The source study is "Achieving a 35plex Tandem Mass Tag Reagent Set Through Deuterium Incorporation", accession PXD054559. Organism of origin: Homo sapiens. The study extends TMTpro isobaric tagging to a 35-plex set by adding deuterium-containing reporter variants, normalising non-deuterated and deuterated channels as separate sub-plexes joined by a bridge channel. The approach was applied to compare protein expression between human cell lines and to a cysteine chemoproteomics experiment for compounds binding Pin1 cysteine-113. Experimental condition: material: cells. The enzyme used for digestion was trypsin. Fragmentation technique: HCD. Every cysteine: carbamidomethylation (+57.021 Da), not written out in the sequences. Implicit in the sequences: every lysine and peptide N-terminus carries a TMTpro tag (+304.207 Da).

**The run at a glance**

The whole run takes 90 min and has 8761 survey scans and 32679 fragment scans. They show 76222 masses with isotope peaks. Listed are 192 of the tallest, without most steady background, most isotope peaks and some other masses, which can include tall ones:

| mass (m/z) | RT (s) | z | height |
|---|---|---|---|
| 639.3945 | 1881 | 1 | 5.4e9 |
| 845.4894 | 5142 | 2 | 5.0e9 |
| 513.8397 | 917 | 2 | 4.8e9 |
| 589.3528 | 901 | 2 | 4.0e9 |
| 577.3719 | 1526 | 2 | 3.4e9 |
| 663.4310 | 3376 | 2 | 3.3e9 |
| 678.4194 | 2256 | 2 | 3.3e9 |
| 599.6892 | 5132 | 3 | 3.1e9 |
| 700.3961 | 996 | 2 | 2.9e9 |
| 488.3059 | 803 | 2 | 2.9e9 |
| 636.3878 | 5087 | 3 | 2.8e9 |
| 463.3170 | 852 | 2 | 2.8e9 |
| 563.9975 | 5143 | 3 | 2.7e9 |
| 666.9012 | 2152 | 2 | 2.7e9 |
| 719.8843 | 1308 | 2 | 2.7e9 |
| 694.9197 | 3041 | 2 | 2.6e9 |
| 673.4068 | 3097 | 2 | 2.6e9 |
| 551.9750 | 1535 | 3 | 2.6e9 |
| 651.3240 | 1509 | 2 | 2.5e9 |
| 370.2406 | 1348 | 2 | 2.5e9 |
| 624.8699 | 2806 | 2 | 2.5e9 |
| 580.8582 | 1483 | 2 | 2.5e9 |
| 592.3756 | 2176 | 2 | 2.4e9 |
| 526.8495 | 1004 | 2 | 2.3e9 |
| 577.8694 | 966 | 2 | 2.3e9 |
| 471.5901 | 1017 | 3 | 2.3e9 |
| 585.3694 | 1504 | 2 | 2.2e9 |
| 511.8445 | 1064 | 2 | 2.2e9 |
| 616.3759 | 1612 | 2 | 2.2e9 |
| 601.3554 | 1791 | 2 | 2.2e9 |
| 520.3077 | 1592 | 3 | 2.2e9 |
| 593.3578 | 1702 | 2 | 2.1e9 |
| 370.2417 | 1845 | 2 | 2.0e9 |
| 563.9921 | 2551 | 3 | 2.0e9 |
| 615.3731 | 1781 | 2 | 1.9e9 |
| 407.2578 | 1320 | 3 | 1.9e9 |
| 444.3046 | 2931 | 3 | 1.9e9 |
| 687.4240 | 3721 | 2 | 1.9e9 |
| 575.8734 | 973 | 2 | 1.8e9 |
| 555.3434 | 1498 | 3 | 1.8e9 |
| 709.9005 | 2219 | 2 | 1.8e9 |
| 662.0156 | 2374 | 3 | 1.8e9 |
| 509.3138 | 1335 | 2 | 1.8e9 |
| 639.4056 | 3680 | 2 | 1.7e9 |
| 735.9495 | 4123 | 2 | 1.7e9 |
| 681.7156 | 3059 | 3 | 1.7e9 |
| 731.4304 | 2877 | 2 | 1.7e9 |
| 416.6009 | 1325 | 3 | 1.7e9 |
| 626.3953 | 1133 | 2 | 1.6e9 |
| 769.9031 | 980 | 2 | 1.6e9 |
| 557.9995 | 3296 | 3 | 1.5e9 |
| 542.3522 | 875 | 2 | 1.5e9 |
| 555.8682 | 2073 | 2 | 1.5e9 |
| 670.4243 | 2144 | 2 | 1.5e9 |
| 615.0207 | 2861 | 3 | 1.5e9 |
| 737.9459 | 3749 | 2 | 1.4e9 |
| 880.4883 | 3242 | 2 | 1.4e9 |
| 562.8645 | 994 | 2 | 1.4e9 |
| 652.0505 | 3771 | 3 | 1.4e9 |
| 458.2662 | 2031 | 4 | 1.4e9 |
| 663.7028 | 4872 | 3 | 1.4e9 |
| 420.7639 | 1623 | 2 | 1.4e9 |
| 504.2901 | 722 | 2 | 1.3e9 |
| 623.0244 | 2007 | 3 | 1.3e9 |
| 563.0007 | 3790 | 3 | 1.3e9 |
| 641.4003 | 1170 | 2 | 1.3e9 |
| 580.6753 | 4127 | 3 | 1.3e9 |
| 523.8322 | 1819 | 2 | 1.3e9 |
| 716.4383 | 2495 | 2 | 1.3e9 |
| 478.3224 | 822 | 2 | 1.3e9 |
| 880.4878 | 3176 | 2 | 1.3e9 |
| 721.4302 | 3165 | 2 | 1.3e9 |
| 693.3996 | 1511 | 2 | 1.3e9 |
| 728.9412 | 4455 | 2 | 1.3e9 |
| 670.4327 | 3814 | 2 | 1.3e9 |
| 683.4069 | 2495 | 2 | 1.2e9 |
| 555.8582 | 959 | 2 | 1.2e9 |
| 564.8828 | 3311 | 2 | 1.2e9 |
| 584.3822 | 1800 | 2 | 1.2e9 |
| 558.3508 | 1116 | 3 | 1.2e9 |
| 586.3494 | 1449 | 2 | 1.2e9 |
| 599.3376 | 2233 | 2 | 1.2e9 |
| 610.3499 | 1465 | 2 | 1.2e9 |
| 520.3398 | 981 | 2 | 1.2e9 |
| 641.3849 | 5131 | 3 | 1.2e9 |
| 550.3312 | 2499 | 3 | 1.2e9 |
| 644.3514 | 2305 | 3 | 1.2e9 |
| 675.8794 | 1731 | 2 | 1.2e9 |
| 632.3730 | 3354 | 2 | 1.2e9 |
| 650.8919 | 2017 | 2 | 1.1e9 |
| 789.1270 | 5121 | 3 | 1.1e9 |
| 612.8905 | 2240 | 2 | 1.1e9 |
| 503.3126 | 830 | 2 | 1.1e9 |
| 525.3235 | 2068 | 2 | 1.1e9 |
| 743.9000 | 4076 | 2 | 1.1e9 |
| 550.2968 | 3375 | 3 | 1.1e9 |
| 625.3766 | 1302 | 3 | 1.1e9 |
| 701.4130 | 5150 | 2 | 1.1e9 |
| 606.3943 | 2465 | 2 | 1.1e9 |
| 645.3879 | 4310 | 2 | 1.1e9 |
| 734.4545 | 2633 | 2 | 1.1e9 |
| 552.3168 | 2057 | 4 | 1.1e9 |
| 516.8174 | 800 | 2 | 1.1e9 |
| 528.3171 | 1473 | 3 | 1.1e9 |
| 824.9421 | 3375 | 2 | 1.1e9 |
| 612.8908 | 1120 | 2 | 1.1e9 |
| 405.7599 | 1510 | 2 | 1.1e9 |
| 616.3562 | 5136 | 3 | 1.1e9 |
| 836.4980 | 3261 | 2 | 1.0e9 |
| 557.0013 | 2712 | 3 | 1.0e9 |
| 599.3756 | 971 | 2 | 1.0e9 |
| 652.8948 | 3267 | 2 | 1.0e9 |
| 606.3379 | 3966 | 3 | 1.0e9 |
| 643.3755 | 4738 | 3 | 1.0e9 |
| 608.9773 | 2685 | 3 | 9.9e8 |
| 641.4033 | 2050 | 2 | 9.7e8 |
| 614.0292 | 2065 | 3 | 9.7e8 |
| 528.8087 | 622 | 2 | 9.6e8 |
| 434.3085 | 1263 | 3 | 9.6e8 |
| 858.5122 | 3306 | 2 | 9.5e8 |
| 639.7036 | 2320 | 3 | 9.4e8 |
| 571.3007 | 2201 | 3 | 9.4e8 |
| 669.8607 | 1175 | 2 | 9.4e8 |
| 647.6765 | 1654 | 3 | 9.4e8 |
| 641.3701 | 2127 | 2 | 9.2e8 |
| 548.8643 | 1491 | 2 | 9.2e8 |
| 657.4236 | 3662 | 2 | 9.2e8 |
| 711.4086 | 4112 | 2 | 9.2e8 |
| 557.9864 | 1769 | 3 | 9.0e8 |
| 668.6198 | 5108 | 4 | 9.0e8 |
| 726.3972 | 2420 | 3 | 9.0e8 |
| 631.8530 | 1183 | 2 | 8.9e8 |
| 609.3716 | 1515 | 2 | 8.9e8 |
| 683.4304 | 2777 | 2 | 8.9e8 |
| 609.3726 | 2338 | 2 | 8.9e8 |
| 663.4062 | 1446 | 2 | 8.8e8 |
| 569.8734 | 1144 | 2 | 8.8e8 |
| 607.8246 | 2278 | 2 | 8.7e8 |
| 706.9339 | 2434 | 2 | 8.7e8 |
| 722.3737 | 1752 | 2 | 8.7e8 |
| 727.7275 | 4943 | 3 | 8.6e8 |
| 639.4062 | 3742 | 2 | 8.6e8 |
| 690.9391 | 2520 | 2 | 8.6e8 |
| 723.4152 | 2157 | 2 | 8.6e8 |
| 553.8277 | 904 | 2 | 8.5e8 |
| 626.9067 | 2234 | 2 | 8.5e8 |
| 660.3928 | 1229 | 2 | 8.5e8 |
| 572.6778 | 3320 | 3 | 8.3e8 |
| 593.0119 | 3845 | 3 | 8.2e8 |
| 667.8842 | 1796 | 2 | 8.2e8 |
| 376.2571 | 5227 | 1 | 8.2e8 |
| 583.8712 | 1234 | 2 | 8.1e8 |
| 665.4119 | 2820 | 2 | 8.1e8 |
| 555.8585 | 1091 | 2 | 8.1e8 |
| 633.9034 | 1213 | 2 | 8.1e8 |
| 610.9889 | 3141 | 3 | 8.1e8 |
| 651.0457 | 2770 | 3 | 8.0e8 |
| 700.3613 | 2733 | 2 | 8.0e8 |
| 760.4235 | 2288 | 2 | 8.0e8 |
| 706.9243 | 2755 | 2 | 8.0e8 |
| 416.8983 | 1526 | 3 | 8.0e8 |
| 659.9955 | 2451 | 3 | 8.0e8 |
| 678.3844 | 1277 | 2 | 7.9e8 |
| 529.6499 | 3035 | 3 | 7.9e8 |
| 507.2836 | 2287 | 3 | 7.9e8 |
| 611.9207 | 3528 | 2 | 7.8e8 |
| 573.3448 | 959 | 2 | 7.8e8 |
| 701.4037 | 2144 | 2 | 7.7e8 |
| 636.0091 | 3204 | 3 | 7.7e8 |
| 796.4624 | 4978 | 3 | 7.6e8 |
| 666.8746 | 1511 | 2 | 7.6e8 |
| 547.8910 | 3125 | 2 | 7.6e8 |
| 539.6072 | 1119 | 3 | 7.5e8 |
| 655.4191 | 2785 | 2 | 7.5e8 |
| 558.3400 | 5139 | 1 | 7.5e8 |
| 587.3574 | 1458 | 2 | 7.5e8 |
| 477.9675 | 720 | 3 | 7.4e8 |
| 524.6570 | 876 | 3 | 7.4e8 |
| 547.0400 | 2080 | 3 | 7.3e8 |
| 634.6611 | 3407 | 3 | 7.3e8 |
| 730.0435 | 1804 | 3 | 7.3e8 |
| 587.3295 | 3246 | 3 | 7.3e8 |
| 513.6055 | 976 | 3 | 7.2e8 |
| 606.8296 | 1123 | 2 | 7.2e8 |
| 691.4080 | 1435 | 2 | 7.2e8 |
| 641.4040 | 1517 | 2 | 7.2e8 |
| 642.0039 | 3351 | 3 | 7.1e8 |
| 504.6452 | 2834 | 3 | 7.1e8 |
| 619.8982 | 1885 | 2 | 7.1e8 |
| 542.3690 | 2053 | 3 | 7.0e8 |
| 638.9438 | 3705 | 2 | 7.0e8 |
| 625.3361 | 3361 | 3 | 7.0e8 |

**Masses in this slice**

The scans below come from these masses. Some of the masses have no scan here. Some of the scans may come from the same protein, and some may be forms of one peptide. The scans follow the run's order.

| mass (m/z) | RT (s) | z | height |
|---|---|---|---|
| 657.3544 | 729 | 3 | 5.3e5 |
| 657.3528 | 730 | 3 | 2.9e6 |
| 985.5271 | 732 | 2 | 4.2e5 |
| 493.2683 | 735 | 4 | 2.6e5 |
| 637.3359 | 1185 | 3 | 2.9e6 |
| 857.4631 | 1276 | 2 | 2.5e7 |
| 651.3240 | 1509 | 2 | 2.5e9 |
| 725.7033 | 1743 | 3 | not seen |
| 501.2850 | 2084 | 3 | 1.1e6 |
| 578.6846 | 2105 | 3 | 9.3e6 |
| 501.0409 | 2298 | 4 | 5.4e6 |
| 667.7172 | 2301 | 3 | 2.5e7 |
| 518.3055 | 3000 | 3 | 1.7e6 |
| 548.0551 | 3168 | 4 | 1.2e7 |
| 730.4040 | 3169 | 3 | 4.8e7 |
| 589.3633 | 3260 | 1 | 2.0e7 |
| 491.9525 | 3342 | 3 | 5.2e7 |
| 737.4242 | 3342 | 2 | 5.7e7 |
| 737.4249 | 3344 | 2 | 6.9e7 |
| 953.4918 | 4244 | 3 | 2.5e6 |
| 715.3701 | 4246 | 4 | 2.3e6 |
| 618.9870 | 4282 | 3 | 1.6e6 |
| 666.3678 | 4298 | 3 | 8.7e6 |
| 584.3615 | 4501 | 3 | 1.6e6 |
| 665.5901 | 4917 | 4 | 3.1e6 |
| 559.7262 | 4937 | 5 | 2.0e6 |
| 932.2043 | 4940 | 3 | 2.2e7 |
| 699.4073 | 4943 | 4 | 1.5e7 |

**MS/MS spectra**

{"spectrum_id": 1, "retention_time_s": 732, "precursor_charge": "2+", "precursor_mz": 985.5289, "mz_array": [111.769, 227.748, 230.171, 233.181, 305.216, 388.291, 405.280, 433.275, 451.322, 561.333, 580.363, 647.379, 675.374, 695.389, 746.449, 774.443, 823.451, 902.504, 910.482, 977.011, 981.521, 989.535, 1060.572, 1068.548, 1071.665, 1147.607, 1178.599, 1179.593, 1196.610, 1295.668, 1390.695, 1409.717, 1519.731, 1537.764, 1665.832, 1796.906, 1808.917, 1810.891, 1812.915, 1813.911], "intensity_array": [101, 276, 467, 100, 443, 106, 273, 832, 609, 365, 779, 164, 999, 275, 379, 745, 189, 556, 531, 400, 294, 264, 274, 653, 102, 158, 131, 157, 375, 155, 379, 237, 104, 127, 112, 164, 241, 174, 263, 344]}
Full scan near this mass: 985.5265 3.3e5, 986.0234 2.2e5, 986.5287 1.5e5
Sequence: QQNVQSASQDEK
Match confidence: confident, 99%
From: WASH complex subunit 4 (WASHC4, Q2M389)
Marked peaks:
675.374 b3
433.275 b1
580.363 y2
774.443 b4
1068.548 y7
451.322 y1
902.504 b5
910.482 y5
305.216 cleaved tag
977.011 prec-NH3(2+)
1390.695 b10
746.449 a4
1196.610 y8
561.333 b2
981.521 y6
695.389 y3
1060.572 b7
405.280 a1
989.535 b6
1409.717 y10
823.451 y4
647.379 a3
1147.607 b8
1179.593 y8-NH3
1295.668 y9
1178.599 y8-H2O
1537.764 y11
1519.731 b11

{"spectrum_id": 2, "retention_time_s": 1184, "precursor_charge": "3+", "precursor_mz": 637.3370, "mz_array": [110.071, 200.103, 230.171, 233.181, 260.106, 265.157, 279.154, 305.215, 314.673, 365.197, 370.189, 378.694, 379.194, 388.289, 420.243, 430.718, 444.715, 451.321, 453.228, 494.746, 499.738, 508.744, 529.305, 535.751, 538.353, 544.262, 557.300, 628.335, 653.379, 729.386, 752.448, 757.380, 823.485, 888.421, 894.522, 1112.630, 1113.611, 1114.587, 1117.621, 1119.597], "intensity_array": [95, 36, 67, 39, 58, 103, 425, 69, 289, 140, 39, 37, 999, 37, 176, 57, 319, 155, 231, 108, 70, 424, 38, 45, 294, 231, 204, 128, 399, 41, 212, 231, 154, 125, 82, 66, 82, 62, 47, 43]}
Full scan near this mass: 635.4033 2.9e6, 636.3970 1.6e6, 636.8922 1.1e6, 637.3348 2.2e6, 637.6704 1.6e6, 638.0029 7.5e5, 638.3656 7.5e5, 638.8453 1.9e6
Sequence: DHAEMQAAVDSK
Match confidence: confident, 99%
From: Disabled homolog 2-interacting protein (DAB2IP, Q5VWQ8)
Marked peaks:
379.194 b4(2+)
279.154 b2(2+)
508.744 b6(2+)
653.379 y3
444.715 b5(2+)
538.353 y2
314.673 b3(2+)
757.380 b4
544.262 b7(2+)
752.448 y4
557.300 b2
420.243 b1
451.321 y1
823.485 y5
628.335 b3
888.421 b5
110.071 imm. H
894.522 y6
499.738 b6-H2O(2+)
305.215 cleaved tag
260.106 int. MQ
535.751 b7-NH3(2+)
729.386 a4
370.189 b4-H2O(2+)
529.305 a2
200.103 int. QA

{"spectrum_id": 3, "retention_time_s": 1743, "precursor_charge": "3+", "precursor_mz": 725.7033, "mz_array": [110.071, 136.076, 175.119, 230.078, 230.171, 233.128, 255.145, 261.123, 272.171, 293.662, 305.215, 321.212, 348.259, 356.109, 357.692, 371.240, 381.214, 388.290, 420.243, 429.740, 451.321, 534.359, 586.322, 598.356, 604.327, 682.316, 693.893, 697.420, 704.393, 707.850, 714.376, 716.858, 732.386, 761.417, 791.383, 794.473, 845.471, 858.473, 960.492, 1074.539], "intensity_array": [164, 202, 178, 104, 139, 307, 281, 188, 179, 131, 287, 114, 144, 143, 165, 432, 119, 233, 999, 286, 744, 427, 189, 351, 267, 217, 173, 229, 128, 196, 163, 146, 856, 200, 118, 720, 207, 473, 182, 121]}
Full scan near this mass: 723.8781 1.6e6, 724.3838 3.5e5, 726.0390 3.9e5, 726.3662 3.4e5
Sequence: DPSQIDNNEPYM(+15.99)K
Match confidence: confident, 99%
From: Eukaryotic translation initiation factor 3 subunit I (EIF3I, Q13347)
Marked peaks:
420.243 b1
732.386 b4
451.321 y1
794.473 y4-CH4SO
858.473 y4
534.359 y2-CH4SO
598.356 y2
233.128 int. PY-CO
305.215 cleaved tag
429.740 y4(2+)
604.327 b3
697.420 y3-CH4SO
845.471 b5
136.076 imm. Y
761.417 y3
586.322 b3-H2O
261.123 int. PY
960.492 b6
714.376 b4-H2O
704.393 a4
1074.539 b7
381.214 y3(2+)
230.078 int. DN

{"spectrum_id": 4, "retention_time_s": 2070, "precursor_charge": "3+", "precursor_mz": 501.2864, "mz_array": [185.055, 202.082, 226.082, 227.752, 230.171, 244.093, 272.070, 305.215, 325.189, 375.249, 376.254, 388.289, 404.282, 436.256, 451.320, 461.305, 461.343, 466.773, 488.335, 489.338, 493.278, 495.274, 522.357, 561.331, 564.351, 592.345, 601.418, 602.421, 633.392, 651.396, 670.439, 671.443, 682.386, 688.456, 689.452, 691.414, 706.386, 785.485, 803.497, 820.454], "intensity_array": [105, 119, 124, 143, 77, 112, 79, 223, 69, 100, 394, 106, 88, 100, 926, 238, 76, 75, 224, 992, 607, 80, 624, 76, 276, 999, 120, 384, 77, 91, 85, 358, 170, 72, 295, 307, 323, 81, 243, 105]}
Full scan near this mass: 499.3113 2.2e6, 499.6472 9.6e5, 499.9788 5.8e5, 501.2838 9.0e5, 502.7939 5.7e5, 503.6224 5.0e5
Sequence: MGVVECAK
Match confidence: confident, 99%
From: Proliferation-associated protein 2G4 (PA2G4, Q9UQ80)
Marked peaks:
592.345 b3
451.320 y1
522.357 y2
493.278 b2
691.414 b4
564.351 a3
305.215 cleaved tag
682.386 y3
820.454 b5
436.256 b1

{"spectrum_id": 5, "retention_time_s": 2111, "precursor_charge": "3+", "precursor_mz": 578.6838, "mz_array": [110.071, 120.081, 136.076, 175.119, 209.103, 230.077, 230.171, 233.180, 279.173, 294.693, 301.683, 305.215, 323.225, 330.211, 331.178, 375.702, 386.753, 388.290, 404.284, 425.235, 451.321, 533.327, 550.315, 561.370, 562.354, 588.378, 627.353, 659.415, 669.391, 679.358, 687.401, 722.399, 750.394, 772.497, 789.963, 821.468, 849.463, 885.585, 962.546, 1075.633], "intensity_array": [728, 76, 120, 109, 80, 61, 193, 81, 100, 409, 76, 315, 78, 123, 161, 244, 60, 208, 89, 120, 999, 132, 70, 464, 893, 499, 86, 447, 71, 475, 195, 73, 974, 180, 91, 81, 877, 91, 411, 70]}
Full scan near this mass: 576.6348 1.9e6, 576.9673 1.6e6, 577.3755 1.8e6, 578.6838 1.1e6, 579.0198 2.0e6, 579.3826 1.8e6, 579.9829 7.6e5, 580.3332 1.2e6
Sequence: SGTEAVLIAHK
Match confidence: confident, 99%
From: Kinetochore-associated protein 1 (KNTC1, P50748)
Marked peaks:
451.321 y1
750.394 b5
849.463 b6
110.071 imm. H
588.378 y2
679.358 b4
659.415 y3
962.546 b7
294.693 y2(2+)
305.215 cleaved tag
772.497 y4
330.211 y3(2+)
885.585 y5
821.468 a6
209.103 int. AH
722.399 a5
550.315 b3
1075.633 b8
386.753 y4(2+)

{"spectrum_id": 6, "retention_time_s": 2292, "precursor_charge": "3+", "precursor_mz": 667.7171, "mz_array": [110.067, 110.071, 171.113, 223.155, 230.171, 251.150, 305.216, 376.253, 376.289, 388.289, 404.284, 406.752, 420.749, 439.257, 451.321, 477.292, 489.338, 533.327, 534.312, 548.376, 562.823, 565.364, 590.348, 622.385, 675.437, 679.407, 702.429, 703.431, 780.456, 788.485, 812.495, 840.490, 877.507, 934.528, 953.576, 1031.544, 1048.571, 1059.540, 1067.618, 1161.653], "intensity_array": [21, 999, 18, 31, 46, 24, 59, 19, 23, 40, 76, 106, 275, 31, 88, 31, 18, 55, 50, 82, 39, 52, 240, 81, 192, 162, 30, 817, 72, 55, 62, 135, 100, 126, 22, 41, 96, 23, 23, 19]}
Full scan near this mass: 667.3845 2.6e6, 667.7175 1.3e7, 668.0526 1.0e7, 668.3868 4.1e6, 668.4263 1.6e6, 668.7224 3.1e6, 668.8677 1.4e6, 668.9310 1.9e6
Sequence: VEGLHINGPTGGNK
Match confidence: confident, 99%
From: Mesoderm induction early response protein 1 (MIER1, Q8N108)
Marked peaks:
110.071 imm. H
703.431 b4
420.749 b5(2+)
590.348 b3
675.437 a4
679.407 y4
840.490 b5
934.528 y7
877.507 y6
1048.571 y8
451.321 y1
622.385 y3
404.284 b1
780.456 y5
812.495 a5
305.216 cleaved tag
533.327 b2
565.364 y2
534.312 b7(2+)
1031.544 y8-NH3
562.823 b8(2+)
223.155 int. LH-CO
477.292 b6(2+)
439.257 y6(2+)
251.150 int. LH
376.289 a1
1067.618 b7
953.576 b6
1161.653 y9
171.113 int. GL

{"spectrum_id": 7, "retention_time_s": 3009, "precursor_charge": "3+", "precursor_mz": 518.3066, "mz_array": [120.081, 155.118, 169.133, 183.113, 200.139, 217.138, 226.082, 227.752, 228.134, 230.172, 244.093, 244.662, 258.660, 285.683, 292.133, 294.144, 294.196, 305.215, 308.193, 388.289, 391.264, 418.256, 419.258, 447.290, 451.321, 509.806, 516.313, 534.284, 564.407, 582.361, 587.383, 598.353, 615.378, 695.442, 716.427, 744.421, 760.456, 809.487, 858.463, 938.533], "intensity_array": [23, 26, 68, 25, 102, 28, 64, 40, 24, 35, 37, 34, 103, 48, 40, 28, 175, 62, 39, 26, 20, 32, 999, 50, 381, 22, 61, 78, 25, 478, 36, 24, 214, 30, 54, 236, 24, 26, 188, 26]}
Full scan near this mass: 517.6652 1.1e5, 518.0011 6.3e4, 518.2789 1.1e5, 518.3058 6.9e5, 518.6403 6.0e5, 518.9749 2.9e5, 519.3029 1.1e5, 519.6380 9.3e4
Sequence: NPVENIMK
Match confidence: confident, 99%
From: Retinoblastoma-like protein 1 (RBL1, P28749)
Marked peaks:
419.258 b1
582.361 y2
451.321 y1
744.421 b4
615.378 b3
858.463 b5
200.139 int. NI-CO
226.082 int. EN-H2O
305.215 cleaved tag
516.313 b2
716.427 a4
244.093 int. EN
587.383 a3
695.442 y3
938.533 y5
809.487 y4
228.134 int. NI
598.353 b3-NH3
391.264 a1

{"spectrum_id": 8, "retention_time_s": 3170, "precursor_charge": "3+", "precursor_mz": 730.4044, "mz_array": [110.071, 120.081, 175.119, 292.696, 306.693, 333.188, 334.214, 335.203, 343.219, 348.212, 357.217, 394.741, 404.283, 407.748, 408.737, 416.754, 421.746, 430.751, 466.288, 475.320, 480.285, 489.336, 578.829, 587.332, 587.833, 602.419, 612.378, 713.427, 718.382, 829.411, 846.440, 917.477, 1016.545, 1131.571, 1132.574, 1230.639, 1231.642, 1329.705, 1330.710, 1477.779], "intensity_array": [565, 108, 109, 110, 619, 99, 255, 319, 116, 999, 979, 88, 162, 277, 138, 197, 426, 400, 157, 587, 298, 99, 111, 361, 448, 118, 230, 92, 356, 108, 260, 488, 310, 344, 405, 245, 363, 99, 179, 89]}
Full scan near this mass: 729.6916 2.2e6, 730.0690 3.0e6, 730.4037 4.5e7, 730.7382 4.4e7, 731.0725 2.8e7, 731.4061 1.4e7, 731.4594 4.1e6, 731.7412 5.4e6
Sequence: VAHTFVVDVAQGTQVTGR
Match confidence: confident, 99%
From: Proliferation-associated protein 2G4 (PA2G4, Q9UQ80)
Marked peaks:
348.212 b4-H2O(2+)
357.217 b4(2+)
306.693 b3(2+)
475.320 b2
110.071 imm. H
917.477 y9
587.833 b8(2+)+i
421.746 b5-H2O(2+)
1132.574 y11+i
430.751 b5(2+)
1231.642 y12+i
587.332 b8(2+)
718.382 y7
1131.571 y11
1016.545 y10
480.285 b6(2+)
846.440 y8
1230.639 y12
612.378 b3
404.283 b1
175.119 y1
829.411 y8-NH3
120.081 imm. F
333.188 y3
1329.705 y13
713.427 b4

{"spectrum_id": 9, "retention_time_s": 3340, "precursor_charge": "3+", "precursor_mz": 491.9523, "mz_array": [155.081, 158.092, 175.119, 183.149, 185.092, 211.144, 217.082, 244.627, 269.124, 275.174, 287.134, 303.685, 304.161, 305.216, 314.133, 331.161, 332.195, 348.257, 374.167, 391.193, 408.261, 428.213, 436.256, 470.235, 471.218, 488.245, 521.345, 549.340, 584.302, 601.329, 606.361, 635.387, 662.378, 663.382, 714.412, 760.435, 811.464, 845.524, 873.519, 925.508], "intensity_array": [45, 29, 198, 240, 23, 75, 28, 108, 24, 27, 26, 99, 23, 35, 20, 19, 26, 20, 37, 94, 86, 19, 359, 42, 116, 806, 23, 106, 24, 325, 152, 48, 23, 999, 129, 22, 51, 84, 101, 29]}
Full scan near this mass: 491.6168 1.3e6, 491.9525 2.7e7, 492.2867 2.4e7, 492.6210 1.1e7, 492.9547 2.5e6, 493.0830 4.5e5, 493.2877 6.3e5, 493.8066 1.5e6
Sequence: MIGGPILPSER
Match confidence: confident, 99%
From: Alpha-aminoadipic semialdehyde dehydrogenase (ALDH7A1, P49419)
Marked peaks:
663.382 b4
488.245 y4
436.256 b1
601.329 y5
183.149 int. PI-CO
175.119 y1
606.361 b3
714.412 y6
471.218 y4-NH3
244.627 y4(2+)
549.340 b2
873.519 b6
391.193 y3
408.261 a1
845.524 a6
211.144 int. PI
811.464 y7
635.387 a4
155.081 int. GP
470.235 y4-H2O
374.167 y3-NH3
305.216 cleaved tag
158.092 y1-NH3
925.508 y9
217.082 int. SE
287.134 y2-NH3
584.302 y5-NH3
304.161 y2
185.092 int. PS
521.345 a2
760.435 b5
314.133 int. PSE

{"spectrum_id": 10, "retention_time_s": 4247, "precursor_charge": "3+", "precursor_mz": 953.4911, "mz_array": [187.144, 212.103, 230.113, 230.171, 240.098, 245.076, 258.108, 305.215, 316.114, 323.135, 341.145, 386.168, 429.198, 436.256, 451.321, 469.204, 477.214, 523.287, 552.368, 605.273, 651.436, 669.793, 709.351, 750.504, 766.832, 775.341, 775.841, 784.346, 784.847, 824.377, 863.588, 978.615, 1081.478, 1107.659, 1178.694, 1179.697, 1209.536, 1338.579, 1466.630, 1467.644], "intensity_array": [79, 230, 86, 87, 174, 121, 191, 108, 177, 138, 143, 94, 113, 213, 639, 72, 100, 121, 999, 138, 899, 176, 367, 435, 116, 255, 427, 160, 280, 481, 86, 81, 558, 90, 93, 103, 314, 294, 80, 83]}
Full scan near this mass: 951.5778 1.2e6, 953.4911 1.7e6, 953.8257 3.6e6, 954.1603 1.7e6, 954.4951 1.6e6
Sequence: MSGEDEQQEQTIAEDLVVTK
Match confidence: confident, 99%
From: Proliferation-associated protein 2G4 (PA2G4, Q9UQ80)
Marked peaks:
552.368 y2
651.436 y3
451.321 y1
1081.478 b7
824.377 b5
750.504 y4
709.351 b4
1209.536 b8
1338.579 b9
212.103 int. QT-H2O
436.256 b1
258.108 int. EQ
316.114 int. AED
240.098 int. EQ-H2O
245.076 int. ED
523.287 b2
429.198 int. IAED
305.215 cleaved tag
1179.697 y8+i
386.168 int. EQQ
1178.694 y8
1107.659 y7
863.588 y5
230.113 int. QT
1467.644 b10+i
978.615 y6
1466.630 b10

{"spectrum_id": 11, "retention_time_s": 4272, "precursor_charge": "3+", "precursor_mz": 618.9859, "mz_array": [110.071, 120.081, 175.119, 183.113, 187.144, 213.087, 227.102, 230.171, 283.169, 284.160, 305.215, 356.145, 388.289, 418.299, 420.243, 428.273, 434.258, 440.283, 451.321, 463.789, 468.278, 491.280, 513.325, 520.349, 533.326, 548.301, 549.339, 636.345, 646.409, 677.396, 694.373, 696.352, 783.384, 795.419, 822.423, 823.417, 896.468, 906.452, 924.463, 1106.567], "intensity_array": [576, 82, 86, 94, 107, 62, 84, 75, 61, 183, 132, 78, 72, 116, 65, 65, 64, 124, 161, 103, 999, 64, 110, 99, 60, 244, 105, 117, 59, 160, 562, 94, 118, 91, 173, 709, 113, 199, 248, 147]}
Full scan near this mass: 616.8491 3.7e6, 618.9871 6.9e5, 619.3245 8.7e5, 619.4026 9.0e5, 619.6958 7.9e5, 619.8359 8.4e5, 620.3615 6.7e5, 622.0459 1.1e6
Sequence: EFDSLHWFQSVR
Match confidence: confident, 99%
From: WASH complex subunit 4 (WASHC4, Q2M389)
Marked peaks:
110.071 imm. H
822.423 y6
305.215 cleaved tag
783.384 b4
636.345 y5
896.468 b5
696.352 b3
175.119 y1
120.081 imm. F
434.258 b1

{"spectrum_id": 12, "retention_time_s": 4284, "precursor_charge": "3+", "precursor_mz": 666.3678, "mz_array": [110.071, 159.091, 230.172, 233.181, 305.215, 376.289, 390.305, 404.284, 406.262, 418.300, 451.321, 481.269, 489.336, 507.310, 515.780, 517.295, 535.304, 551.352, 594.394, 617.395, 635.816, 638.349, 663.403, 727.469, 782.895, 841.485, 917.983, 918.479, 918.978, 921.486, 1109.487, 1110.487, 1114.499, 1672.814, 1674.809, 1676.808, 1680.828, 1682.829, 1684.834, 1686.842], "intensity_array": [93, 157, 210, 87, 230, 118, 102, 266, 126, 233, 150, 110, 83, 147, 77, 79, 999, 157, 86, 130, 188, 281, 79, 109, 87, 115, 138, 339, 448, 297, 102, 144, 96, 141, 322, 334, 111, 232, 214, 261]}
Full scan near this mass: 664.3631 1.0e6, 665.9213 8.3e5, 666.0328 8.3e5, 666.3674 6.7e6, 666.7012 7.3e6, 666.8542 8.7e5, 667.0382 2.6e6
Sequence: ITSGPFEPDLYK + a sodium ion in place of a proton (+21.982 Da) (site open)
Match confidence: possible, 40%
From: Proliferation-associated protein 2G4 (PA2G4, Q9UQ80), if the peptide is right
Marked peaks:
418.300 b1
305.215 cleaved tag
451.321 y1
481.269 y5(2+)
727.469 y3
390.305 a1
663.403 b4

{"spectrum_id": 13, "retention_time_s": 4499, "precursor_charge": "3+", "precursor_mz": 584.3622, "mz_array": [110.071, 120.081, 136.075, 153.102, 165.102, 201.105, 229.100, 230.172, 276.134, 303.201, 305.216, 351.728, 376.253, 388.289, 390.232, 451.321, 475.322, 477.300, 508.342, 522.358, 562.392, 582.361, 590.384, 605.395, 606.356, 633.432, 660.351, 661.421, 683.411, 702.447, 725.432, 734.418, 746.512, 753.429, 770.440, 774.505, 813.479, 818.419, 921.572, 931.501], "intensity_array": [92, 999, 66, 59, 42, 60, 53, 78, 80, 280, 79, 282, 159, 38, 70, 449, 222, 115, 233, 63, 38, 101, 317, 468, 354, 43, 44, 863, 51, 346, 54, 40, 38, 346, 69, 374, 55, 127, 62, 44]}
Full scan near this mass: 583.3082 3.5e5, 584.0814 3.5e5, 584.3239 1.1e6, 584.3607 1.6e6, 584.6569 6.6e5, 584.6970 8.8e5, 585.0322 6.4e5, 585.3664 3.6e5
Sequence: ATLAIFQPPGK
Match confidence: confident, 99%
From: Voltage-dependent calcium channel beta subunit-associated regulatory protein (CBARP, Q8N350)
Marked peaks:
120.081 imm. F
661.421 b4
605.395 y3
451.321 y1
774.505 b5
702.447 y4
590.384 b3
351.728 y4(2+)
303.201 y3(2+)
508.342 y2
376.253 b1
477.300 b2
276.134 int. FQ
305.216 cleaved tag
921.572 b6
813.479 y5-NH3
746.512 a5
562.392 a3

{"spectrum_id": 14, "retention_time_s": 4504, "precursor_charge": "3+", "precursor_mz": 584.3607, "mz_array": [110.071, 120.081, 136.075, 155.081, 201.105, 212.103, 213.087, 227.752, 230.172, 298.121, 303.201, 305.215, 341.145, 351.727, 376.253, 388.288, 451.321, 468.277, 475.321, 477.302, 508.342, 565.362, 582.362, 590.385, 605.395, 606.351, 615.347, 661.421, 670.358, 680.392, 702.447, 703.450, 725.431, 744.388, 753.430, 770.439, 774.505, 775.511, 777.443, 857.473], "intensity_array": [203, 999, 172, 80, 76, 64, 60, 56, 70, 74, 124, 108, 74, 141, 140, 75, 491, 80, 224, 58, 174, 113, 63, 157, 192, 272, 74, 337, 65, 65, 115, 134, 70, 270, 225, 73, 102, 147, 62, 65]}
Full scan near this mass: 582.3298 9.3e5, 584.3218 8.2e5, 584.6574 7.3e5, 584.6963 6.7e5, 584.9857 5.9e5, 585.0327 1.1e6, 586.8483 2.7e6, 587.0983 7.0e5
Same precursor as scan 13 and at about the same time. Shared peaks include that scan's b4, b5, y1, y2, y3, y3(2+), y4 and y4(2+).
Sequence: ATLAIFQPPGK
Match confidence: confident, 99%
From: Voltage-dependent calcium channel beta subunit-associated regulatory protein (CBARP, Q8N350)
Marked peaks:
120.081 imm. F
451.321 y1
661.421 b4
605.395 y3
508.342 y2
590.385 b3
351.727 y4(2+)
376.253 b1
303.201 y3(2+)
702.447 y4
305.215 cleaved tag
774.505 b5
155.081 int. PG
477.302 b2

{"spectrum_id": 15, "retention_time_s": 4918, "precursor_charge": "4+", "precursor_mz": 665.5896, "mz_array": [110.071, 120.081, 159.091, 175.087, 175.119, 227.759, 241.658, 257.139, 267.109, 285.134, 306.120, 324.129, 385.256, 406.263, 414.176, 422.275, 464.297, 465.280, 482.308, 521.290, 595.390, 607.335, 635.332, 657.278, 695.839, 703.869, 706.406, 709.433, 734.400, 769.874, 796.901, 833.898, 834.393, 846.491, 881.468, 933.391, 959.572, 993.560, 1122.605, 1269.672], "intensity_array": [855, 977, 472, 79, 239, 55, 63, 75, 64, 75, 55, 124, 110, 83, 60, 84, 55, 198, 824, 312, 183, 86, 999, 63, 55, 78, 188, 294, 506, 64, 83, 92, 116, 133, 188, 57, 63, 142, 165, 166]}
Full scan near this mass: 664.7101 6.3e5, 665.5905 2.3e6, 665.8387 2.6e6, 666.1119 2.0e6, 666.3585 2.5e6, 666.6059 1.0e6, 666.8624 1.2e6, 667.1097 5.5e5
Sequence: TDNVFWGEHFEFHNLPPLR
Match confidence: confident, 99%
From: Disabled homolog 2-interacting protein (DAB2IP, Q5VWQ8)
Marked peaks:
635.332 b3
120.081 imm. F
110.071 imm. H
482.308 y4
734.400 b4
159.091 imm. W
521.290 b2
709.433 y6
175.119 y1
465.280 y4-NH3
706.406 a4
881.468 b5
595.390 y5
1269.672 y10
1122.605 y9
993.560 y8
846.491 y7
324.129 int. GEH
834.393 b11(2+)+i
385.256 y3
833.898 b11(2+)
607.335 a3
796.901 y13(2+)
406.263 b1
703.869 y11(2+)
285.134 int. HF
257.139 int. HF-CO
267.109 int. EH
241.658 y4(2+)
414.176 int. EHF
464.297 y4-H2O
695.839 b9(2+)
306.120 int. GEH-H2O

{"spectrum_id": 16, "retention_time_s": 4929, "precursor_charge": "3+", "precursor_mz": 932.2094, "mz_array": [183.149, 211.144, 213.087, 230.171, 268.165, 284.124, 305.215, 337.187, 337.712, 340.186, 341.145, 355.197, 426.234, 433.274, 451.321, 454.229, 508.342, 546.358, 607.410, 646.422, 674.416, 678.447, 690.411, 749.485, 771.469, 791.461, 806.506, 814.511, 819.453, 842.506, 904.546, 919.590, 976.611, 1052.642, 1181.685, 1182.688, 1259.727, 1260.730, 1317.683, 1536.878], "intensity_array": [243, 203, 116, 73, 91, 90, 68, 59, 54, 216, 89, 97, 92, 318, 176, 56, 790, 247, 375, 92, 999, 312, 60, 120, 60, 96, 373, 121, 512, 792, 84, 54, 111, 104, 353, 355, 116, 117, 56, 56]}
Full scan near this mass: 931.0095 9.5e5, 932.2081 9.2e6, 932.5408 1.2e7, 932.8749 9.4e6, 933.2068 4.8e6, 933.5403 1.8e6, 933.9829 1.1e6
Sequence: QLQPAPLEPLGSPDAGLGAAVGK
Match confidence: probable, 90%
From: Sorting nexin-4 (SNX4, O95219)
Marked peaks:
674.416 b3
842.506 b5
508.342 y2
607.410 y3
806.506 y6
1182.688 b8+i
1181.685 b8
433.274 b1
678.447 y4
546.358 b2
183.149 int. PL-CO
340.186 int. PLE
211.144 int. PL
451.321 y1
814.511 a5
749.485 y5
1260.730 b9-H2O
213.087 int. PD
1259.727 y11
976.611 y8
1052.642 b7
355.197 int. PLGS
646.422 a3
268.165 int. PLG
284.124 int. PDA
341.145 int. PDAG
305.215 cleaved tag
771.469 b4
454.229 int. PDAGL
919.590 y7

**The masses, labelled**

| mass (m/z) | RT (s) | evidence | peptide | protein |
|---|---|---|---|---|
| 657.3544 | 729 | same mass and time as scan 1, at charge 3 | QQNVQSASQDEK | WASHC4 |
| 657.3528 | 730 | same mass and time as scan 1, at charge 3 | QQNVQSASQDEK | WASHC4 |
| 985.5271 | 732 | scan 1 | QQNVQSASQDEK | WASHC4 |
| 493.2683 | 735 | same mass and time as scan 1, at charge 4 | QQNVQSASQDEK | WASHC4 |
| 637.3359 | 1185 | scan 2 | DHAEMQAAVDSK | DAB2IP |
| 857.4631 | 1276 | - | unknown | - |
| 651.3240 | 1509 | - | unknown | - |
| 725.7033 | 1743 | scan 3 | DPSQIDNNEPYM(+15.99)K | EIF3I |
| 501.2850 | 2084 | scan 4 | MGVVECAK | PA2G4 |
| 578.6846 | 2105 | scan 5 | SGTEAVLIAHK | KNTC1 |
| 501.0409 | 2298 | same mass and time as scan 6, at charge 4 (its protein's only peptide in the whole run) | VEGLHINGPTGGNK | MIER1 (rests on one peptide) |
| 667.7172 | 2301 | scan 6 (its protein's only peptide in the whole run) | VEGLHINGPTGGNK | MIER1 (rests on one peptide) |
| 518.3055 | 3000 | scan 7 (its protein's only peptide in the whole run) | NPVENIMK | RBL1 (rests on one peptide) |
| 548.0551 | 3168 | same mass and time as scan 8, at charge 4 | VAHTFVVDVAQGTQVTGR | PA2G4 |
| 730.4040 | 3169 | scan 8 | VAHTFVVDVAQGTQVTGR | PA2G4 |
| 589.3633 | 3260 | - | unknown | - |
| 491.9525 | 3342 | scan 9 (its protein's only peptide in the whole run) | MIGGPILPSER | ALDH7A1 (rests on one peptide) |
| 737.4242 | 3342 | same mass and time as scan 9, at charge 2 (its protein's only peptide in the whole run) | MIGGPILPSER | ALDH7A1 (rests on one peptide) |
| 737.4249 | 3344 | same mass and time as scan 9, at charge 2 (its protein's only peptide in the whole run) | MIGGPILPSER | ALDH7A1 (rests on one peptide) |
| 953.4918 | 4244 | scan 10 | MSGEDEQQEQTIAEDLVVTK | PA2G4 |
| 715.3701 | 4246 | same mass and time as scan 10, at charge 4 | MSGEDEQQEQTIAEDLVVTK | PA2G4 |
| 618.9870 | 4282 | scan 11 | EFDSLHWFQSVR | WASHC4 |
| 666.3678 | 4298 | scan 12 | ITSGPFEPDLYK with a sodium ion in place of a proton (+21.982 Da) (unlocalised) (only a guess) | PA2G4, if the peptide is right |
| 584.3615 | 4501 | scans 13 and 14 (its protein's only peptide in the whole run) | ATLAIFQPPGK | CBARP (rests on one peptide) |
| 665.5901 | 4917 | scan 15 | TDNVFWGEHFEFHNLPPLR | DAB2IP |
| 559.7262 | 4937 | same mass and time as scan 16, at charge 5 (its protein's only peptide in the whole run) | QLQPAPLEPLGSPDAGLGAAVGK | SNX4 (rests on one peptide) |
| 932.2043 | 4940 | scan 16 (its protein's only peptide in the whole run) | QLQPAPLEPLGSPDAGLGAAVGK | SNX4 (rests on one peptide) |
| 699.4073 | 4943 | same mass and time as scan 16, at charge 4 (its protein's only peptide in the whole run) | QLQPAPLEPLGSPDAGLGAAVGK | SNX4 (rests on one peptide) |

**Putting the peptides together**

- Scans 1 and 11: 2 peptides of WASH complex subunit 4 (WASHC4, Q2M389). These scans cover residues 1066-1077 and 1090-1101 of its 1173 residues.
- Scans 2 and 15: 2 peptides of Disabled homolog 2-interacting protein (DAB2IP, Q5VWQ8). These scans cover residues 251-269 and 1116-1127 of its 1189 residues.
- Scans 4, 8 and 10: 3 peptides of Proliferation-associated protein 2G4 (PA2G4, Q9UQ80). These scans cover residues 1-20, 121-138 and 291-298 of its 394 residues. Scan 12 may belong here too.